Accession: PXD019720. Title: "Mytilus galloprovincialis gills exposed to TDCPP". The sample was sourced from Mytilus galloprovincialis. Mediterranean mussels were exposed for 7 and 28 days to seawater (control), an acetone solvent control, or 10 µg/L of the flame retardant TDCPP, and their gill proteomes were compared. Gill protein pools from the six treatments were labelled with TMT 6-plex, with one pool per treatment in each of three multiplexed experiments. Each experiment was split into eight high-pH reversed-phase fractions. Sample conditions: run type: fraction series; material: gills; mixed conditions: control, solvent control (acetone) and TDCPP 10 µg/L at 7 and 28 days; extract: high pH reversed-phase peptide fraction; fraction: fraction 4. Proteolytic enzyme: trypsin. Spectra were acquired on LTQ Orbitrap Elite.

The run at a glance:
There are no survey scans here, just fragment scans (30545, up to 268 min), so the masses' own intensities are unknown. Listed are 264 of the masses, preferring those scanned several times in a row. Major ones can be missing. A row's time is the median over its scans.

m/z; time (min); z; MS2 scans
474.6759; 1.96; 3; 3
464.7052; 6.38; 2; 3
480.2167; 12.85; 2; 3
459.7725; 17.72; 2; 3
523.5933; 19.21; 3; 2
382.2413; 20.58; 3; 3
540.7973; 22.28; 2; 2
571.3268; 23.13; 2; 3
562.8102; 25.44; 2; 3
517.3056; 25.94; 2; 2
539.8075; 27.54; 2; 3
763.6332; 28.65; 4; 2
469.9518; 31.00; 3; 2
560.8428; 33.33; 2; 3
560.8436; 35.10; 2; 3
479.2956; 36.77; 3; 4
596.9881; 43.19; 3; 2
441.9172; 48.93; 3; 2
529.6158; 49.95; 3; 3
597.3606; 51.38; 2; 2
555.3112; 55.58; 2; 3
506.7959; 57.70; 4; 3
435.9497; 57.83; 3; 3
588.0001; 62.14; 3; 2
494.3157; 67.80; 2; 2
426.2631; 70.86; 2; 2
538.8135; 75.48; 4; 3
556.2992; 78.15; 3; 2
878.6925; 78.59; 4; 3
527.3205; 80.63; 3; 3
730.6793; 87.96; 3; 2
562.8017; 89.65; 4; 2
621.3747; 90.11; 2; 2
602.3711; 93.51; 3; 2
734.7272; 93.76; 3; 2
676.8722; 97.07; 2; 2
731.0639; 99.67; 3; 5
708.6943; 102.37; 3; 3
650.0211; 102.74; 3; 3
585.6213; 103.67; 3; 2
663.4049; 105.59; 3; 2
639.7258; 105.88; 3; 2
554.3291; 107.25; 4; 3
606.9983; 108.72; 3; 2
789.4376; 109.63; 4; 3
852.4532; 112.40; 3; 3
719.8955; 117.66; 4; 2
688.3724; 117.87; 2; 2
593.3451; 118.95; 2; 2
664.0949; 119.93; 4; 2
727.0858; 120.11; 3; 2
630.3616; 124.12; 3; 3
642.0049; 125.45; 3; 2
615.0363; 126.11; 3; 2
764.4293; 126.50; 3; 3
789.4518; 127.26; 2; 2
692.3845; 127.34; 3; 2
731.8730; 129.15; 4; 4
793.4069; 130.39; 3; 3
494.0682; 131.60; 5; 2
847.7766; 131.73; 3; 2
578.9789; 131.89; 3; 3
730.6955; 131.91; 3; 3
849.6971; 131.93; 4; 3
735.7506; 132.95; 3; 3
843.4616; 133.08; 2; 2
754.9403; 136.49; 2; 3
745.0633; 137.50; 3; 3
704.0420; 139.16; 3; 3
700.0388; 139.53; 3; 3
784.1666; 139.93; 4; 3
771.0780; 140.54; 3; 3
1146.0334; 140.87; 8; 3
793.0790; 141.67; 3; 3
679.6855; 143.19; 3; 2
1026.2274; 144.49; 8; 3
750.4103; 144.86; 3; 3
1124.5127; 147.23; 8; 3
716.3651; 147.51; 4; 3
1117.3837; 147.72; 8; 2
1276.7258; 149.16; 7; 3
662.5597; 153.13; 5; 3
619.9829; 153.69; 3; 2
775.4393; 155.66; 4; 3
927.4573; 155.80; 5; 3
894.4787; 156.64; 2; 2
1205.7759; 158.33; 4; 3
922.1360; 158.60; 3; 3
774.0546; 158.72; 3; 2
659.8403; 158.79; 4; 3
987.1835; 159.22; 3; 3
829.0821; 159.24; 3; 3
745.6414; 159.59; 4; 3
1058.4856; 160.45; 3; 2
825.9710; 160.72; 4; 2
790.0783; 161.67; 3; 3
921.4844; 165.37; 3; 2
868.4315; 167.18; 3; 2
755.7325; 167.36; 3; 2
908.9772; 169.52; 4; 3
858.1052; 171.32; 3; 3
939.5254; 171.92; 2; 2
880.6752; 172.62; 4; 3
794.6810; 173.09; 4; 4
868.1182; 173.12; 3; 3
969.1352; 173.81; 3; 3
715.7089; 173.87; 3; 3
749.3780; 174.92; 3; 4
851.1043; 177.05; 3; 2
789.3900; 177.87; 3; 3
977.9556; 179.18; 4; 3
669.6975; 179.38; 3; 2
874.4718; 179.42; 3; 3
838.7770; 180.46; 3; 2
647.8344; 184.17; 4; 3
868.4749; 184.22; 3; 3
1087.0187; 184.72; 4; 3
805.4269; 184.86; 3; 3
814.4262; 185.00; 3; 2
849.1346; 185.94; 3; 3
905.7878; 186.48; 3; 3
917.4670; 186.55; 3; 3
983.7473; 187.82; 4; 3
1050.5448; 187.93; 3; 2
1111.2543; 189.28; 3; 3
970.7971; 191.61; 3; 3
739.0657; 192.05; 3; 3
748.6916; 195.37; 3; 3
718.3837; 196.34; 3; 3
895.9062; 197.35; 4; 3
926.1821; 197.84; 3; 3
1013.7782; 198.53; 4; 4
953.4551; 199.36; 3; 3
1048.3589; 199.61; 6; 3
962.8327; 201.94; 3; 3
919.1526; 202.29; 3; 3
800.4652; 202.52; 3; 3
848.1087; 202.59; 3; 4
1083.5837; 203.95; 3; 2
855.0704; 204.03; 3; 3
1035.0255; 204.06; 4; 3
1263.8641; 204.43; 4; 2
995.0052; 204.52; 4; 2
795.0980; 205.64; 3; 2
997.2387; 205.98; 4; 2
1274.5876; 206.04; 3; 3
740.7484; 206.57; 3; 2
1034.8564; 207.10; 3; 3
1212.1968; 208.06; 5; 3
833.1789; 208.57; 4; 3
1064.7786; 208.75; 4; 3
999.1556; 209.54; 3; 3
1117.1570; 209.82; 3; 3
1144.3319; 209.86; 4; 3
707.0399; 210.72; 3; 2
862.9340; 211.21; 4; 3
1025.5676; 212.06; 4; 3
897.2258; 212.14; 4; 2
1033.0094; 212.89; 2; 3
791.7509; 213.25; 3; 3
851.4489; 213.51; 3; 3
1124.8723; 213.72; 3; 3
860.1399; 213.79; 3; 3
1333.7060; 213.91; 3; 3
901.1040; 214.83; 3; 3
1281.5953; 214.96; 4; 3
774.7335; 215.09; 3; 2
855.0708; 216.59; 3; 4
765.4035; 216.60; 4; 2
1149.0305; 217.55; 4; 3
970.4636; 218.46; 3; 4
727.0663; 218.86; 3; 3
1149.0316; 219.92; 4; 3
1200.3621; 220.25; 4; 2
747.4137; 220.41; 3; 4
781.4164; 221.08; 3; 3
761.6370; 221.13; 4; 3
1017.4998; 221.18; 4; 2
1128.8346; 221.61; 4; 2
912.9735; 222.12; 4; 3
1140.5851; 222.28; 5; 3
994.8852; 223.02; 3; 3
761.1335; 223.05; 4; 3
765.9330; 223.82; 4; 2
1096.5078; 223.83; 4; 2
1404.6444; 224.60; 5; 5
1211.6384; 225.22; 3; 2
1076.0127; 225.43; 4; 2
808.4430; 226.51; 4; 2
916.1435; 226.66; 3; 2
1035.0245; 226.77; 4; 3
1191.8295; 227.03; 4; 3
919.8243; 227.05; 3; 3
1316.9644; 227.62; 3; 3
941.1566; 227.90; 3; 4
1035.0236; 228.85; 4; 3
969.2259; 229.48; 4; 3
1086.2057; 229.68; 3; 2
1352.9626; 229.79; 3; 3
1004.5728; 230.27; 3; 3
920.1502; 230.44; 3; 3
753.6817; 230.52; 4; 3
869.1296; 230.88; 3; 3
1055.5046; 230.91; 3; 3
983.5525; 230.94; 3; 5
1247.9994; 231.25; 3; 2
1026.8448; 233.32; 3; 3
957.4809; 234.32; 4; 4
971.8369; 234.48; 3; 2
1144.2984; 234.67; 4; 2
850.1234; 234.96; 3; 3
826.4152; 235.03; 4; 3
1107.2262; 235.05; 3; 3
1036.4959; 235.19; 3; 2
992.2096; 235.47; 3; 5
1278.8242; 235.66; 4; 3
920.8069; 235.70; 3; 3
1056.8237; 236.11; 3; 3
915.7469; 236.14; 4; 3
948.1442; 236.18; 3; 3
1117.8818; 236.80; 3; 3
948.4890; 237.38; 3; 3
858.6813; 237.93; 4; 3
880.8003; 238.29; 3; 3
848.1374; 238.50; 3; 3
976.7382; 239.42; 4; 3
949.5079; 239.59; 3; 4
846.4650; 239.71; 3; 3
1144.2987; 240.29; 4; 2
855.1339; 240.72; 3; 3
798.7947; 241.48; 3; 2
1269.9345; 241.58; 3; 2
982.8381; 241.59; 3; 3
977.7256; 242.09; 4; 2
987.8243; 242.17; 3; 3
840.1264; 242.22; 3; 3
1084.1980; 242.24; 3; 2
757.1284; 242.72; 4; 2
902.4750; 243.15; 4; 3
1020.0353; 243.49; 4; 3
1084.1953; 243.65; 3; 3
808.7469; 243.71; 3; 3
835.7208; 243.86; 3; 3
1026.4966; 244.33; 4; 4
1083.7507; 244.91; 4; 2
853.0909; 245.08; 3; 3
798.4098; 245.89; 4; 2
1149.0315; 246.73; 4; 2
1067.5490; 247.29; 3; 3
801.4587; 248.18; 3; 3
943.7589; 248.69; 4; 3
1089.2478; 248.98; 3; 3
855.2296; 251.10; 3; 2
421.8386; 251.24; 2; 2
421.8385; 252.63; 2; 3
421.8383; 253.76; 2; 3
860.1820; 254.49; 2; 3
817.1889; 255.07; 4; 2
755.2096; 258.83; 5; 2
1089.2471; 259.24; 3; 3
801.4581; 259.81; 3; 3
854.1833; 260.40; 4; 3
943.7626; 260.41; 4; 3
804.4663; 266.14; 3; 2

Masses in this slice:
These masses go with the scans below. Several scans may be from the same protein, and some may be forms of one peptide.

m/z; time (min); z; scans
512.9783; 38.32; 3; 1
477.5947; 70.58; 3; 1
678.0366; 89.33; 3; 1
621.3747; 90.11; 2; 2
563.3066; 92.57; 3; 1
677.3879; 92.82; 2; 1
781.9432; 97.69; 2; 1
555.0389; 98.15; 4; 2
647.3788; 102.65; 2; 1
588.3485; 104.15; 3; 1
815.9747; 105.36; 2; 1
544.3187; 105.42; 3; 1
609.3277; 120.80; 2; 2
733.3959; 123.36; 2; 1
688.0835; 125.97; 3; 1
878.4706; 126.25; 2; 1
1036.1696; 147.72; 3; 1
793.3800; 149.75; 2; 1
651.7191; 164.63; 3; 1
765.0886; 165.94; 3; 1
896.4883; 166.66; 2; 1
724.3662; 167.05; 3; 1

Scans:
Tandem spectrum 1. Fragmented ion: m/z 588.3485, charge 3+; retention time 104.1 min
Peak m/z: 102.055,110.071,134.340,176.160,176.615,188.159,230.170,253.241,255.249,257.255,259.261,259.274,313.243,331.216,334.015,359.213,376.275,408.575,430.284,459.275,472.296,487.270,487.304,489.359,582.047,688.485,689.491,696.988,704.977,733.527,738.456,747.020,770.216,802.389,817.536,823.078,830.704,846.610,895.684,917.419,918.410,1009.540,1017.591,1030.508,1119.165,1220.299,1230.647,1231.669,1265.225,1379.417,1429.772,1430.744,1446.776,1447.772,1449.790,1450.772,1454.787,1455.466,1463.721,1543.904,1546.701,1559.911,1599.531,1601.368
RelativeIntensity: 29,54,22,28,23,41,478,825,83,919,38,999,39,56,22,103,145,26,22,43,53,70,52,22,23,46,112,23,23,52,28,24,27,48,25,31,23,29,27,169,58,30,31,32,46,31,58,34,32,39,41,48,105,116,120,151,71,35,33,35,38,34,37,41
Call: [+229.1629]-EQWEDLK[+229.1629]K[+229.1629] (confidence 0.90)
Ions assigned: immonium E = 102.06; cleaved tag = 230.17; a1 = 331.22; b1 = 359.21; y1 = 376.28; a2 = 459.28; b2 = 487.27; y2 = 733.53; b4 = 802.39; y3 = 846.61; b5 = 917.42; b6 = 1030.51

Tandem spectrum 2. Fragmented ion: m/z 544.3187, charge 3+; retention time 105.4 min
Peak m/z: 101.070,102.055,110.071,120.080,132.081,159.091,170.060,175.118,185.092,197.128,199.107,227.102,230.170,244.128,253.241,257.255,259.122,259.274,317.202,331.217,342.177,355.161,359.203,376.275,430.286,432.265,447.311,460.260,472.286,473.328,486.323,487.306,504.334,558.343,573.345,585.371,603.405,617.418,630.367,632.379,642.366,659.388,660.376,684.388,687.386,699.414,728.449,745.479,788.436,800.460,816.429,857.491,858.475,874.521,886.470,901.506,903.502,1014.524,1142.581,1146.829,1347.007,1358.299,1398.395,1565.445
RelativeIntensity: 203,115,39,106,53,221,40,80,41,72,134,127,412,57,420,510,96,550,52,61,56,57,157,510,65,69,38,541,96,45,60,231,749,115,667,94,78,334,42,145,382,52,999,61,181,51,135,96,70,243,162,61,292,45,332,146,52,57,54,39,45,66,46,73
Call: [+229.1629]-TELSPEQLQK[+229.1629] (confidence 0.99)
Ions assigned: immonium Q = 101.07; immonium E = 102.06; int. SP = 185.09; int. PE-CO = 199.11; int. PE = 227.10; cleaved tag = 230.17; b1 = 331.22; int. PEQ = 355.16; y1 = 376.28; a2 = 432.27; b2 = 460.26; y2-H2O = 486.32; y2-NH3 = 487.31; y2 = 504.33; b3 = 573.35; y3 = 617.42; a4 = 632.38; b4-H2O = 642.37; b4 = 660.38; y4-NH3 = 728.45; y4 = 745.48; y5-NH3 = 857.49; a6 = 858.48; y5 = 874.52; b6 = 886.47; b7 = 1014.52

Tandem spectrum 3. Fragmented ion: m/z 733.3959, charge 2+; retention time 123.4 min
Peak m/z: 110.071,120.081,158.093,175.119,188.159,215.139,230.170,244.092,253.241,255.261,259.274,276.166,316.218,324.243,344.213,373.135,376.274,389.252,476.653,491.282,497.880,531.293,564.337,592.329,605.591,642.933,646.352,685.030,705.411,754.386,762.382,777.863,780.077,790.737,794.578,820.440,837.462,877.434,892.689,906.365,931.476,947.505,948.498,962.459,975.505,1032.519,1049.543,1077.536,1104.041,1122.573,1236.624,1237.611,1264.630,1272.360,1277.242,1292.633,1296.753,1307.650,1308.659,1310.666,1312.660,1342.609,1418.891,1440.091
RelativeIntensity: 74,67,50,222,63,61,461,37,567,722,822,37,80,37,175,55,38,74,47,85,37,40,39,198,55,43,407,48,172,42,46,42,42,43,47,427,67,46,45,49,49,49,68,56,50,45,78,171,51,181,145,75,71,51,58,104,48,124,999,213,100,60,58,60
Call: [+229.1629]-NFTLDQELTR (confidence 0.99)
Ions assigned: immonium F = 120.08; y1-NH3 = 158.09; y1 = 175.12; cleaved tag = 230.17; y2 = 276.17; a1 = 316.22; b1 = 344.21; int. DQE = 373.14; y3 = 389.25; b2 = 491.28; a3 = 564.34; b3 = 592.33; y5 = 646.35; b4 = 705.41; b5 = 820.44; b6-NH3 = 931.48; b6 = 948.50; y8 = 975.51; a7 = 1049.54; b7 = 1077.54; y9 = 1122.57

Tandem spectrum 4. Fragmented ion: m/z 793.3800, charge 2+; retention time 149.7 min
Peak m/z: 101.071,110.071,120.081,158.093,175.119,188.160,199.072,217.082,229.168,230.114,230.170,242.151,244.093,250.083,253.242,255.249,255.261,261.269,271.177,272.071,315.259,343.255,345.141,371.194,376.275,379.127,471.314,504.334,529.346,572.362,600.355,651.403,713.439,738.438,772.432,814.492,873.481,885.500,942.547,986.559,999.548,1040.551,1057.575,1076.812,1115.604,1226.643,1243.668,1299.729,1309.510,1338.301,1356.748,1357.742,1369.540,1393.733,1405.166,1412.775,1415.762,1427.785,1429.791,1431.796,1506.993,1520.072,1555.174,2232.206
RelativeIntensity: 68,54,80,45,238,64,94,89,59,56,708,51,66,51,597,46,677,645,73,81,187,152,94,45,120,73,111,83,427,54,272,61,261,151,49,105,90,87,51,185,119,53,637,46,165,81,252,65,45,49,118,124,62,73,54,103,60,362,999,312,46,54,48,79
Call: no peptide assigned

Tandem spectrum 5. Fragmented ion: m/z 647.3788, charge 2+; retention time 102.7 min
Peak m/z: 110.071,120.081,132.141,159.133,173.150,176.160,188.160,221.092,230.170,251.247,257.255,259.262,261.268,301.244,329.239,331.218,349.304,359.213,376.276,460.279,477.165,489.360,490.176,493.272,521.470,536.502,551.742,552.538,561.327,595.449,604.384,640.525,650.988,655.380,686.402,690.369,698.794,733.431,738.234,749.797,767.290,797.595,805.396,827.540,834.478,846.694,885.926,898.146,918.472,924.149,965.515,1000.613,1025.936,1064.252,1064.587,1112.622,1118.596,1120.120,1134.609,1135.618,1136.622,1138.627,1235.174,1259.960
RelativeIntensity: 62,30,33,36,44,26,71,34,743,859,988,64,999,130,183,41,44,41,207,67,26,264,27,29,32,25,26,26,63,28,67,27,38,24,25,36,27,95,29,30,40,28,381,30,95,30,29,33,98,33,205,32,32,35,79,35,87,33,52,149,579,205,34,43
Call: [+229.1629]-VMTEDLK[+229.1629] (confidence 0.99)
Ions assigned: cleaved tag = 230.17; a1 = 301.24; b1 = 329.24; y1 = 376.28; b2 = 460.28; int. MTED = 477.17; y2 = 489.36; b3 = 561.33; y3 = 604.38; b4 = 690.37; y4 = 733.43; b5 = 805.40; y5 = 834.48; b6 = 918.47; y6 = 965.52

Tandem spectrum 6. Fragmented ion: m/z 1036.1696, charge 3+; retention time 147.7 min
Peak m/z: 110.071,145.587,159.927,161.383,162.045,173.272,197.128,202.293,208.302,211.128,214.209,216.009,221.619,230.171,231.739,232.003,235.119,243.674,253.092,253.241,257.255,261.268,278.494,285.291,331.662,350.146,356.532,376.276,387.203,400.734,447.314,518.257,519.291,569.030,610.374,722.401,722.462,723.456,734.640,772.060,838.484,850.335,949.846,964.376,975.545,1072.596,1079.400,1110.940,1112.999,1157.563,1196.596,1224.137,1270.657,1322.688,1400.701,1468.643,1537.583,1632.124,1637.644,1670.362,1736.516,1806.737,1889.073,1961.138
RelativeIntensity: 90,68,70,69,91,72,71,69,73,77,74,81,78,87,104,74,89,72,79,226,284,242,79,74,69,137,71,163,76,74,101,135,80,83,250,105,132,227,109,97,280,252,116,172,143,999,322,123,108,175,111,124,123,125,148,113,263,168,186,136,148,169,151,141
Call: [+229.1629]-GAC[+57.0215]GC[+57.0215]DNDTGDGAGVITAIPHDLYAK[+229.1629] (confidence 0.90)
Ions assigned: immonium H = 110.07; cleaved tag = 230.17; int. PHD = 350.15; y1 = 376.28; y2 = 447.31; b3 = 518.26; y3 = 610.37; y4 = 723.46; y5 = 838.48; b6 = 850.34; b7 = 964.38; y6 = 975.55; y7 = 1072.60; b8 = 1079.40; b14 = 1537.58

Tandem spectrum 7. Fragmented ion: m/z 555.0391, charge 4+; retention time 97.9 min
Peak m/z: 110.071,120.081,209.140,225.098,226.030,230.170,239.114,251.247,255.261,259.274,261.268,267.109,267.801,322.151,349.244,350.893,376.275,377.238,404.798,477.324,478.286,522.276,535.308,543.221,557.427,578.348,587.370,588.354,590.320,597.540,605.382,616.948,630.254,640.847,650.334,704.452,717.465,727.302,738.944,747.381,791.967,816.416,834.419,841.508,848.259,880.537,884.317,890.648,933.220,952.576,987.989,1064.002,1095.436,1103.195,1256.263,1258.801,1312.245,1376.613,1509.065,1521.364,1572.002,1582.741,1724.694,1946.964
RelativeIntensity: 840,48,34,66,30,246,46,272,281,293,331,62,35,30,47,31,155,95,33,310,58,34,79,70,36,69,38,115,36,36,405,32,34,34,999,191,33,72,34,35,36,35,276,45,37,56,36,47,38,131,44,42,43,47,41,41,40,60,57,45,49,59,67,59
Call: [+229.1629]-FTGDPSHEFEHVQTK[+229.1629] (confidence 0.99)
Ions assigned: immonium H = 110.07; immonium F = 120.08; int. SH = 225.10; cleaved tag = 230.17; int. HE-CO = 239.11; int. HE = 267.11; int. PSH = 322.15; a1 = 349.24; y1 = 376.28; b1 = 377.24; y2 = 477.32; b2 = 478.29; b3 = 535.31; int. HEFE = 543.22; y3-H2O = 587.37; y3-NH3 = 588.35; y3 = 605.38; b4 = 650.33; y4 = 704.45; int. PSHEFE = 727.30; b5 = 747.38; b6-H2O = 816.42; b6 = 834.42; y5 = 841.51

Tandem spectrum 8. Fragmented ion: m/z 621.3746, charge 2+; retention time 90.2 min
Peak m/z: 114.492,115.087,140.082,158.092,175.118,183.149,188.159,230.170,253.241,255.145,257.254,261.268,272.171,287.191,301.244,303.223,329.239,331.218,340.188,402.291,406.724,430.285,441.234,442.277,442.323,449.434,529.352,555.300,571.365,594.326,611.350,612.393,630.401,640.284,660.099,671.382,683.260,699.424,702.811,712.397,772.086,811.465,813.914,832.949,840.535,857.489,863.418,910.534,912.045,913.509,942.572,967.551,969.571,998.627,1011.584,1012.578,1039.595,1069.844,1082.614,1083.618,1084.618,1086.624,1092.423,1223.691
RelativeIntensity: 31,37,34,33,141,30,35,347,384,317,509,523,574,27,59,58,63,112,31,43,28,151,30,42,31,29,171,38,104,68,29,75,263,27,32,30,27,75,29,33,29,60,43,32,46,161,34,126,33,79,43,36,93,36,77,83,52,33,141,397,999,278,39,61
Call: [+229.1629]-VIEQTGIPR (confidence 0.99)
Ions assigned: y1-NH3 = 158.09; y1 = 175.12; cleaved tag = 230.17; y2-NH3 = 255.15; y2 = 272.17; a1 = 301.24; b1 = 329.24; y4 = 442.28; b2 = 442.32; b3 = 571.37; y6 = 671.38; b4 = 699.42; b6 = 857.49; y8 = 913.51

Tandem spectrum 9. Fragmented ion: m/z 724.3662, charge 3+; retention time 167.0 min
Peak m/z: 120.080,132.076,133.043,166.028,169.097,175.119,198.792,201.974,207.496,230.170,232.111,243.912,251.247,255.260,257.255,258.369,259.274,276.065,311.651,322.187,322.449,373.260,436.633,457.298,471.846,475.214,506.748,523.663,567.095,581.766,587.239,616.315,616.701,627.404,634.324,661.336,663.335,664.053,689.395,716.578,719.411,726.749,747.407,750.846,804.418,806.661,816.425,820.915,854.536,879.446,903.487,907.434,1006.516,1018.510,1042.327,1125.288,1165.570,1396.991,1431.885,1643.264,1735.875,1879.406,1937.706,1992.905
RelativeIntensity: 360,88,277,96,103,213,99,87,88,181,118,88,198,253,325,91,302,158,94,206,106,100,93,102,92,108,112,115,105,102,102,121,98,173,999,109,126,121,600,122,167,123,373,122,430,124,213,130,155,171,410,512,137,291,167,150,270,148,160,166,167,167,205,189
Call: [+229.1629]-DTSTIC[+57.0215]VFDVDGTLTAAR (confidence 0.99)
Ions assigned: immonium F = 120.08; immonium C(cam) = 133.04; y1 = 175.12; cleaved tag = 230.17; b4-H2O = 616.32; b4 = 634.32; y7 = 689.40; a5 = 719.41; b5 = 747.41; y8 = 804.42; a6 = 879.45; y9 = 903.49; b6 = 907.43; b7 = 1006.52; y10 = 1018.51; y11 = 1165.57

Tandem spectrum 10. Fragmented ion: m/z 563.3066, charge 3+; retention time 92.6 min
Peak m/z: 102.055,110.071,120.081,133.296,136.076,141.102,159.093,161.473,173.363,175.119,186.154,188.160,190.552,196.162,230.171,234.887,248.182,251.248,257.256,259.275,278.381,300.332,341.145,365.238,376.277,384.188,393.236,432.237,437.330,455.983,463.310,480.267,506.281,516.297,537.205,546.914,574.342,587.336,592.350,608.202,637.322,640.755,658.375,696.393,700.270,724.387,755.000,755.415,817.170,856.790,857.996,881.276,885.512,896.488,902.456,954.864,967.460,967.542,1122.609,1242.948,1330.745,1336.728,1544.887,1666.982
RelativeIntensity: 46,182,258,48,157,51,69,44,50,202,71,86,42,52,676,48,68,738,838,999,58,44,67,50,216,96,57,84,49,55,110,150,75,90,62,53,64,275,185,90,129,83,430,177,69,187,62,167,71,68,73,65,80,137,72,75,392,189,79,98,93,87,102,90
Call: [+229.1629]-GQTAAFQYESK[+229.1629] (confidence 0.99)
Ions assigned: immonium E = 102.06; immonium F = 120.08; immonium Y = 136.08; cleaved tag = 230.17; y1 = 376.28; y2 = 463.31; b3 = 516.30; y3-H2O = 574.34; b4 = 587.34; y3 = 592.35; b5 = 658.38; y4 = 755.42

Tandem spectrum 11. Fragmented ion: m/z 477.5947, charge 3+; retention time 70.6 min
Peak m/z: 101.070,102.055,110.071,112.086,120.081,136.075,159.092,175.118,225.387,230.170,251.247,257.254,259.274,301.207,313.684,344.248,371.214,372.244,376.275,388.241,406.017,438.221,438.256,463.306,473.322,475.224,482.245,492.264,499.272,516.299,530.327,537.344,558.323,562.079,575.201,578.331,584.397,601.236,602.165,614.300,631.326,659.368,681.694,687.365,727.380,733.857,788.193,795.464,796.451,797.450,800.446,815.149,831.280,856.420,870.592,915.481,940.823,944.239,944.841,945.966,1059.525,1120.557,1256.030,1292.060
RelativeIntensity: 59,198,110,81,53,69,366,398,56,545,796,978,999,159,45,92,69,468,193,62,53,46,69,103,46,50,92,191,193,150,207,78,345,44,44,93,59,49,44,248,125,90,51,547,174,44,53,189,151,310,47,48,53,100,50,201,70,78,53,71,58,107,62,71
Call: [+229.1629]-AAWEIDQGRR (confidence 0.99)
Ions assigned: immonium Q = 101.07; immonium E = 102.06; immonium R-NH3 = 112.09; immonium W = 159.09; y1 = 175.12; cleaved tag = 230.17; b1 = 301.21; a2 = 344.25; y3-NH3 = 371.21; b2 = 372.24; y3 = 388.24; y4-NH3 = 499.27; y4 = 516.30; a3 = 530.33; b3 = 558.32; y5-NH3 = 614.30; y5 = 631.33; a4 = 659.37; b4 = 687.37; y6-NH3 = 727.38; b5 = 800.45; y7-NH3 = 856.42; b6 = 915.48; y8 = 1059.53

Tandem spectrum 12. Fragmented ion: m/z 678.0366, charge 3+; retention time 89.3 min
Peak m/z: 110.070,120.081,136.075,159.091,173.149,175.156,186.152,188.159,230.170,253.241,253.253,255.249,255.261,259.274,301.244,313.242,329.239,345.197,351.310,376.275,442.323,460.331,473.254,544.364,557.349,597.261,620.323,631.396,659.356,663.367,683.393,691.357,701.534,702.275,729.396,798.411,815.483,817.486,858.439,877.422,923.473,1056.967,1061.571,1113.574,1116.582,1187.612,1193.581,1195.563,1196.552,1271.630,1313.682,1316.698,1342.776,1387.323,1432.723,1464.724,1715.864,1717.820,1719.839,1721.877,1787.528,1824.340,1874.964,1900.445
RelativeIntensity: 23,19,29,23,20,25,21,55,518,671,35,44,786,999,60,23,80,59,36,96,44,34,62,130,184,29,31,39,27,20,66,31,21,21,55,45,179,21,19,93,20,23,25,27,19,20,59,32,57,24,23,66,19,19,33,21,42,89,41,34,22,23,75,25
Call: [+229.1629]-DQFAADK[+229.1629]DGSYK[+229.1629] (confidence 0.90)
Ions assigned: immonium F = 120.08; immonium Y = 136.08; cleaved tag = 230.17; b1 = 345.20; y1 = 376.28; b2 = 473.25; b3 = 620.32; a4 = 663.37; y4 = 683.39; b4 = 691.36; y5 = 798.41; b6 = 877.42

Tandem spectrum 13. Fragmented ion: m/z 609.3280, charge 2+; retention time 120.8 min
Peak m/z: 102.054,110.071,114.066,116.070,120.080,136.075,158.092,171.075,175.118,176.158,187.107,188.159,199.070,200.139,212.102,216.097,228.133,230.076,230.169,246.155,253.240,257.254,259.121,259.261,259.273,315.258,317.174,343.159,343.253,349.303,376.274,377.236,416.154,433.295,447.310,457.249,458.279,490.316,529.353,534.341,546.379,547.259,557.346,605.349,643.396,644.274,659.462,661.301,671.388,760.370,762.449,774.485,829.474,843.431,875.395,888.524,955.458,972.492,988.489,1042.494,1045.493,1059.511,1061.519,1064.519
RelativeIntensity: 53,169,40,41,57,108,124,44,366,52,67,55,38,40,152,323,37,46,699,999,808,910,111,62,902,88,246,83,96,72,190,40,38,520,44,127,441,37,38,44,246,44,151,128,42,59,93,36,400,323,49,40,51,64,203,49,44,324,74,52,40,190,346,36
Call: [+229.1629]-IDVNWDAR (confidence 0.99)
Ions assigned: y1-NH3 = 158.09; y1 = 175.12; cleaved tag = 230.17; y2 = 246.16; a1 = 315.26; b1 = 343.25; int. NWD = 416.15; b2 = 458.28; a3 = 529.35; y4 = 547.26; b3 = 557.35; a4 = 643.40; y5-NH3 = 644.27; y5 = 661.30; b4 = 671.39; y6 = 760.37; y7 = 875.40; b6-NH3 = 955.46; b6 = 972.49

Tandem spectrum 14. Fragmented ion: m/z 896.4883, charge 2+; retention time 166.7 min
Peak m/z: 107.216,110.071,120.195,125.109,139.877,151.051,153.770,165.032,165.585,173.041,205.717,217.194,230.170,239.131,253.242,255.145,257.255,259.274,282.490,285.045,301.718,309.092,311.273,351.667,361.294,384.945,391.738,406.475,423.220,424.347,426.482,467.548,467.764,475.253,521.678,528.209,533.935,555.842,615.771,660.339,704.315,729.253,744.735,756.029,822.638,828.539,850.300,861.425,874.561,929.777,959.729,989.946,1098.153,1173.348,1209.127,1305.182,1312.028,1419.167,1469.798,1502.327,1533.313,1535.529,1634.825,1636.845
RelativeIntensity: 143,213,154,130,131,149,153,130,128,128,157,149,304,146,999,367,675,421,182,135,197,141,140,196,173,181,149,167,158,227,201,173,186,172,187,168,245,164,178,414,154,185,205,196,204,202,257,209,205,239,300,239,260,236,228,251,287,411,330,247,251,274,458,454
Call: unassigned

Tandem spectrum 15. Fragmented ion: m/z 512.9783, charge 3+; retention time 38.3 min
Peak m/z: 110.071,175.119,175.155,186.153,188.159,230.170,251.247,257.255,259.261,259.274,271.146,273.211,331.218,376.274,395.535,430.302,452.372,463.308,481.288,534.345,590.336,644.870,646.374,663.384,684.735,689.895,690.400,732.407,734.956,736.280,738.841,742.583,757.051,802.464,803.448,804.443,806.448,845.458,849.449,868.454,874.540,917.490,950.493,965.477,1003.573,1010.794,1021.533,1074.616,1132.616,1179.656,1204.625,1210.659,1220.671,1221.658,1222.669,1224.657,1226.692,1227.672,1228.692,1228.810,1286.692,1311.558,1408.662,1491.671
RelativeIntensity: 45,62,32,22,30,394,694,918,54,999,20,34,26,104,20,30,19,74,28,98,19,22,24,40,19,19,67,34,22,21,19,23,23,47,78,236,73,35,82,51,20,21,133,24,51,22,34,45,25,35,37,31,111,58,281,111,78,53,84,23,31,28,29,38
Call: [+229.1629]-K[+229.1629]TGEEASK[+229.1629] (confidence 0.90)
Ions assigned: cleaved tag = 230.17; y1 = 376.27; y2 = 463.31; y3 = 534.35; y4 = 663.38; y6 = 849.45; b4 = 874.54; y7 = 950.49; b5 = 1003.57; b6 = 1074.62

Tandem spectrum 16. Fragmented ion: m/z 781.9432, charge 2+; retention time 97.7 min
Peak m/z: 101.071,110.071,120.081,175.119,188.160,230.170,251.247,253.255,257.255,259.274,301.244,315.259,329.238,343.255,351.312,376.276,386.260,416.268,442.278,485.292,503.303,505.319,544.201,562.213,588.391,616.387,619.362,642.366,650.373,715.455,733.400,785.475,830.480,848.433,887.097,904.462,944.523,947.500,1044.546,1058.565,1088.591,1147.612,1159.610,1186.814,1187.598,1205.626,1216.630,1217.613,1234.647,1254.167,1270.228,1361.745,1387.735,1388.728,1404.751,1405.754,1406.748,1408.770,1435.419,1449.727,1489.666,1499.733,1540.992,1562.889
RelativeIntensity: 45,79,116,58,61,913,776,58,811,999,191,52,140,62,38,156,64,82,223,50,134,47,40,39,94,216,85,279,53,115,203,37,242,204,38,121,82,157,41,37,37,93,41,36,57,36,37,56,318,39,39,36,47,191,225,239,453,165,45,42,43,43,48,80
Call: [+229.1629]-VSSLVDNNEK[+229.1629] (confidence 0.99)
Ions assigned: cleaved tag = 230.17; a1 = 301.24; b1 = 329.24; y1 = 376.28; b2 = 416.27; b3-H2O = 485.29; b3 = 503.30; y2 = 505.32; a4 = 588.39; b4 = 616.39; y3 = 619.36; b5 = 715.46; y4 = 733.40; b6 = 830.48; y5 = 848.43; b7 = 944.52; y6 = 947.50; b8 = 1058.57; y8 = 1147.61; a9 = 1159.61; b9 = 1187.60; y9-H2O = 1216.63; y9-NH3 = 1217.61; y9 = 1234.65

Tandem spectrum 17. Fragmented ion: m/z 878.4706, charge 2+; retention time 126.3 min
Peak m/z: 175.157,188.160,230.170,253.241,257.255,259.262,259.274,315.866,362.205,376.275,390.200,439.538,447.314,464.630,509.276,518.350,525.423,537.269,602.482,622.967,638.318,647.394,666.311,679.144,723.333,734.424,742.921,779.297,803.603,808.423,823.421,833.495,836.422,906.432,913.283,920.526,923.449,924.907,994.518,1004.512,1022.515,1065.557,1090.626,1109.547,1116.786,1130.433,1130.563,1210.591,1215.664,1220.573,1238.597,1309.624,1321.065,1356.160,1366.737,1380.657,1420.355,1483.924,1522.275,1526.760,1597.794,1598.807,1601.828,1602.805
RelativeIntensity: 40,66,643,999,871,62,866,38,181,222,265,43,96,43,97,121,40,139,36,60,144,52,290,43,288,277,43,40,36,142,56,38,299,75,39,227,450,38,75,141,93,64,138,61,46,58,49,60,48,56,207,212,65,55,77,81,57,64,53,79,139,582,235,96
Call: [+229.1629]-C[+57.0215]FEGLSVSEAAK[+229.1629] (confidence 0.99)
Ions assigned: cleaved tag = 230.17; a1 = 362.21; y1 = 376.28; b1 = 390.20; y2 = 447.31; a2 = 509.28; y3 = 518.35; b2 = 537.27; a3 = 638.32; y4 = 647.39; b3 = 666.31; b4 = 723.33; y5 = 734.42; a5 = 808.42; y6 = 833.50; b5 = 836.42; y7 = 920.53; b6 = 923.45; a7 = 994.52; b7-H2O = 1004.51; b7 = 1022.52; y9 = 1090.63; b8 = 1109.55; a9 = 1210.59; b9-H2O = 1220.57; b9 = 1238.60; b10 = 1309.62; y11 = 1366.74; b11 = 1380.66

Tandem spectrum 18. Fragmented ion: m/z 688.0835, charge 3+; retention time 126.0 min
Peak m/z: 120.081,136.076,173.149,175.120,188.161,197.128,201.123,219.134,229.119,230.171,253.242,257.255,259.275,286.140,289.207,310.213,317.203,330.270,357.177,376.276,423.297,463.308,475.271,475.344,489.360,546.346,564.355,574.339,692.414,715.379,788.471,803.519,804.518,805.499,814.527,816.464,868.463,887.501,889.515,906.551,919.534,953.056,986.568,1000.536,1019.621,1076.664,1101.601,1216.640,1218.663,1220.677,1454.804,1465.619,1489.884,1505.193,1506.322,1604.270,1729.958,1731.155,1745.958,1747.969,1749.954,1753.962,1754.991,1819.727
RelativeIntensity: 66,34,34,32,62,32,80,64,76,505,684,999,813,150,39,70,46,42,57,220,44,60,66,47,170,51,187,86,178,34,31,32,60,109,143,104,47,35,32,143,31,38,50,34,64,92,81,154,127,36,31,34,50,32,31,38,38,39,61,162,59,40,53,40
Call: [+229.1629]-STGVIEAVDK[+229.1629]DLK[+229.1629] (confidence 0.90)
Ions assigned: cleaved tag = 230.17; a1 = 289.21; b1 = 317.20; y1 = 376.28; b3 = 475.27; y2 = 489.36; a4 = 546.35; b4 = 574.34; a6 = 788.47; b6 = 816.46; b7 = 887.50; b8 = 986.57; y5 = 1076.66; b9 = 1101.60

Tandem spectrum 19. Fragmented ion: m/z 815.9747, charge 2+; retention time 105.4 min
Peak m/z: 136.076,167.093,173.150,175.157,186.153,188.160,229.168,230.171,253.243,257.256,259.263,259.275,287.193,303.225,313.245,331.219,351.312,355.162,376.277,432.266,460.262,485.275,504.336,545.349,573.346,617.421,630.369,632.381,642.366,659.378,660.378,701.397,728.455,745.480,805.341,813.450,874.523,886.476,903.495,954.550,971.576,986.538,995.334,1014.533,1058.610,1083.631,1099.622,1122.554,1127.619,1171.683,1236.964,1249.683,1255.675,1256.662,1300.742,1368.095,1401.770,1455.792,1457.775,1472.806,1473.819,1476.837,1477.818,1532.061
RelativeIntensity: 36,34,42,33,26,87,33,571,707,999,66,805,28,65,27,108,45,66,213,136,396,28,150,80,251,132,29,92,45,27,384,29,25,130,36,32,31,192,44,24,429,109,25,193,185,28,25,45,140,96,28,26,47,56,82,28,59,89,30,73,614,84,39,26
Same neutral mass as scan 2, in a different charge state and at about the same time. Shared peaks include scan 2's b4, b6, b7, y1, y2, y3, y4 and y5.
Call: [+229.1629]-TELSPEQLQK[+229.1629] (confidence 0.99)
Ions assigned: cleaved tag = 230.17; a1 = 303.23; b1 = 331.22; int. PEQ = 355.16; y1 = 376.28; a2 = 432.27; b2 = 460.26; y2 = 504.34; a3 = 545.35; b3 = 573.35; y3 = 617.42; a4 = 632.38; b4-H2O = 642.37; b4 = 660.38; y4-NH3 = 728.46; y4 = 745.48; y5 = 874.52; b6 = 886.48; y6-NH3 = 954.55; y6 = 971.58; a7 = 986.54; b7 = 1014.53; y7 = 1058.61; a8 = 1099.62; b8 = 1127.62; y8 = 1171.68; b9 = 1255.68; y9 = 1300.74

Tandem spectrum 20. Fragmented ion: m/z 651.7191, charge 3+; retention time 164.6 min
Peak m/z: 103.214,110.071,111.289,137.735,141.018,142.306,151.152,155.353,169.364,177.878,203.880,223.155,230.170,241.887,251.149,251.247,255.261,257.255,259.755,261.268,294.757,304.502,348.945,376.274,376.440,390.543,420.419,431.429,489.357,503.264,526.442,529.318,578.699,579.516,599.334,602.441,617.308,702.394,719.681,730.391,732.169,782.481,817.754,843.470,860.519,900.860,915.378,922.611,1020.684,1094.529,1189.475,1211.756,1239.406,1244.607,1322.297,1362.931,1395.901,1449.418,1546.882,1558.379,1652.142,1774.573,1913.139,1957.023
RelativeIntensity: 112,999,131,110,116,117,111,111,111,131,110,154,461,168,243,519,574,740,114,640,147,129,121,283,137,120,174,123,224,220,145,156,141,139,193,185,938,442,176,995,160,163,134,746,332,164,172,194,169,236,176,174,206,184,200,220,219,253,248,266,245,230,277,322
Call: [+229.1629]-ASDNIIHIEELLK[+229.1629] (confidence 0.99)
Ions assigned: immonium H = 110.07; cleaved tag = 230.17; y1 = 376.27; y2 = 489.36; b3 = 503.26; y3 = 602.44; b4 = 617.31; a5 = 702.39; b5 = 730.39; b6 = 843.47; y5 = 860.52

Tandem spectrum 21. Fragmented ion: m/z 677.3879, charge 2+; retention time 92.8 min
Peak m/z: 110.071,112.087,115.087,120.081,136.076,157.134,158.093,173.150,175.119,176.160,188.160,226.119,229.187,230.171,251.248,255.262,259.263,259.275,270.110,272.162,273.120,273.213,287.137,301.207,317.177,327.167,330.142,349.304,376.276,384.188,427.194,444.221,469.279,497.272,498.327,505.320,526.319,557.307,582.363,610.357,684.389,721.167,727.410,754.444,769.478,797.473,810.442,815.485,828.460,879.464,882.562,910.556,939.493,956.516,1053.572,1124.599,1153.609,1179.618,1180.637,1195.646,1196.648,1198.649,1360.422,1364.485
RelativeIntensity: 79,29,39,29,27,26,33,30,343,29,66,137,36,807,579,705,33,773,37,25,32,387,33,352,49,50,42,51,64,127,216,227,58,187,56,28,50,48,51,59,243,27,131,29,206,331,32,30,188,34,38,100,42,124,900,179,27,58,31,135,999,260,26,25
Call: [+229.1629]-APQTGLIPGDR (confidence 0.99)
Ions assigned: immonium R-NH3 = 112.09; y1-NH3 = 158.09; y1 = 175.12; cleaved tag = 230.17; int. PGD = 270.11; int. TGL = 272.16; y2-NH3 = 273.12; a1 = 273.21; int. QTG = 287.14; b1 = 301.21; int. PQT = 327.17; y3-NH3 = 330.14; int. PQTG = 384.19; y4-NH3 = 427.19; y4 = 444.22; int. PQTGL = 497.27; a3 = 498.33; b3 = 526.32; y5 = 557.31; int. PQTGLI = 610.36; b5 = 684.39; y7 = 727.41; a6 = 769.48; b6 = 797.47; y8-H2O = 810.44; y8 = 828.46; a7 = 882.56; b7 = 910.56; y9-NH3 = 939.49; y9 = 956.52; y10 = 1053.57

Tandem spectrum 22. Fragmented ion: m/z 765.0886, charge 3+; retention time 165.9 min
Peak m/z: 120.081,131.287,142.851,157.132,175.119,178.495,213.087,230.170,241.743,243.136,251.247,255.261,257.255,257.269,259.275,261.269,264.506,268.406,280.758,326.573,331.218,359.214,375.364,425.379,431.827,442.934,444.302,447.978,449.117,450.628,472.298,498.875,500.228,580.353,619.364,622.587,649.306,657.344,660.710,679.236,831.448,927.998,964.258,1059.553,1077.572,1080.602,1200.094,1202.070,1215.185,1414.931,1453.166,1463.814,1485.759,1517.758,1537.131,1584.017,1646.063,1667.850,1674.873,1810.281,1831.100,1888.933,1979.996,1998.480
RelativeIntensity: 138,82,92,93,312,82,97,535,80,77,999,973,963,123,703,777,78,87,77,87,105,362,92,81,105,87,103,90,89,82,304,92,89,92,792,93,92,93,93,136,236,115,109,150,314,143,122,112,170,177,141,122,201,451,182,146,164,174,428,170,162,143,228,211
Call: [+229.1629]-ELFPDIDK[+229.1629]EETLMVR (confidence 0.99)
Ions assigned: immonium F = 120.08; y1 = 175.12; cleaved tag = 230.17; a1 = 331.22; b1 = 359.21; a2 = 444.30; b2 = 472.30; b3 = 619.36; b5 = 831.45; b7 = 1059.55

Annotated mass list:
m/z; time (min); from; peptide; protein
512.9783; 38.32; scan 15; [+229.1629]-K[+229.1629]TGEEASK[+229.1629]; Eukaryotic translation initiation factor 3 subunit C (A0A8B6D4L3)
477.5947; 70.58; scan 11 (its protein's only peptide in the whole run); [+229.1629]-AAWEIDQGRR; Medium-chain specific acyl-CoA dehydrogenase, mitochondrial (A0A8B6GGQ7) (rests on one peptide)
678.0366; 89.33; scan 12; [+229.1629]-DQFAADK[+229.1629]DGSYK[+229.1629]; Lysosome-associated membrane glycoprotein 5 (A0A8B6C5E3)
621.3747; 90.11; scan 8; [+229.1629]-VIEQTGIPR; Eukaryotic translation initiation factor 3 subunit C (A0A8B6D4L3)
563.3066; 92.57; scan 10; [+229.1629]-GQTAAFQYESK[+229.1629]; Vitellogenin domain-containing protein (A0A8B6DJL7)
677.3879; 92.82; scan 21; [+229.1629]-APQTGLIPGDR; Myosin XVIII (A0A8B6FHP7)
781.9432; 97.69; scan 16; [+229.1629]-VSSLVDNNEK[+229.1629]; Eukaryotic translation initiation factor 3 subunit C (A0A8B6D4L3)
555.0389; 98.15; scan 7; [+229.1629]-FTGDPSHEFEHVQTK[+229.1629]; Radial spoke head protein 9 homolog (A0A8B6GLW0)
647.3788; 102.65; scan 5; [+229.1629]-VMTEDLK[+229.1629]; RNA helicase (A0A8B6CGZ2)
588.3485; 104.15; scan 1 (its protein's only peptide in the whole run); [+229.1629]-EQWEDLK[+229.1629]K[+229.1629]; Glutathione S-transferase (A0A8B6E267) (rests on one peptide)
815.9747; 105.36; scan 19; [+229.1629]-TELSPEQLQK[+229.1629]; Annexin (A0A8B6HKX6)
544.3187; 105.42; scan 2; [+229.1629]-TELSPEQLQK[+229.1629]; Annexin (A0A8B6HKX6)
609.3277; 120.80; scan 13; [+229.1629]-IDVNWDAR; Vitellogenin domain-containing protein (A0A8B6DJL7)
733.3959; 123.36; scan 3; [+229.1629]-NFTLDQELTR; Myosin XVIII (A0A8B6FHP7)
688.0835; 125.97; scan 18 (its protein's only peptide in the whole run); [+229.1629]-STGVIEAVDK[+229.1629]DLK[+229.1629]; N-lysine methyltransferase SETD6 (A0A8B6BUQ5) (rests on one peptide)
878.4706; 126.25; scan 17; [+229.1629]-C[+57.0215]FEGLSVSEAAK[+229.1629]; Radial spoke head protein 9 homolog (A0A8B6GLW0)
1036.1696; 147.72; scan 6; [+229.1629]-GAC[+57.0215]GC[+57.0215]DNDTGDGAGVITAIPHDLYAK[+229.1629]; glutamate synthase (ferredoxin) (A0A8B6E3G0)
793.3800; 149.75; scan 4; unlabelled; -
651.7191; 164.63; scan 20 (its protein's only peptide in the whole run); [+229.1629]-ASDNIIHIEELLK[+229.1629]; Conserved oligomeric Golgi complex subunit 7 (A0A8B6DQN1) (rests on one peptide)
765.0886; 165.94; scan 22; [+229.1629]-ELFPDIDK[+229.1629]EETLMVR; Lysosome-associated membrane glycoprotein 5 (A0A8B6C5E3)
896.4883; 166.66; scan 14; unlabelled; -
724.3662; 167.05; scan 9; [+229.1629]-DTSTIC[+57.0215]VFDVDGTLTAAR; Phosphomannomutase (A0A8B6DHY4)

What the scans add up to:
- Scans 3 and 21: 2 peptides of Myosin XVIII (MGAL_10B019248, A0A8B6FHP7). These scans cover residues 265-275 and 1491-1500 of its 1789 residues.
- Scans 7 and 17: 2 peptides of Radial spoke head protein 9 homolog (MGAL_10B012726, A0A8B6GLW0). These scans cover residues 145-159 and 214-225 of its 318 residues.
- Scans 8, 15 and 16: 3 peptides of Eukaryotic translation initiation factor 3 subunit C (MGAL_10B020145, A0A8B6D4L3). These scans cover residues 94-102, 243-250 and 820-829 of its 907 residues.
- Scans 10 and 13: 2 peptides of Vitellogenin domain-containing protein (MGAL_10B068583, A0A8B6DJL7). These scans cover residues 1431-1438 and 1556-1566 of its 2009 residues.
- Scans 12 and 22: 2 peptides of Lysosome-associated membrane glycoprotein 5 (MGAL_10B008084, A0A8B6C5E3). These scans cover residues 343-357 and 363-374 of its 460 residues.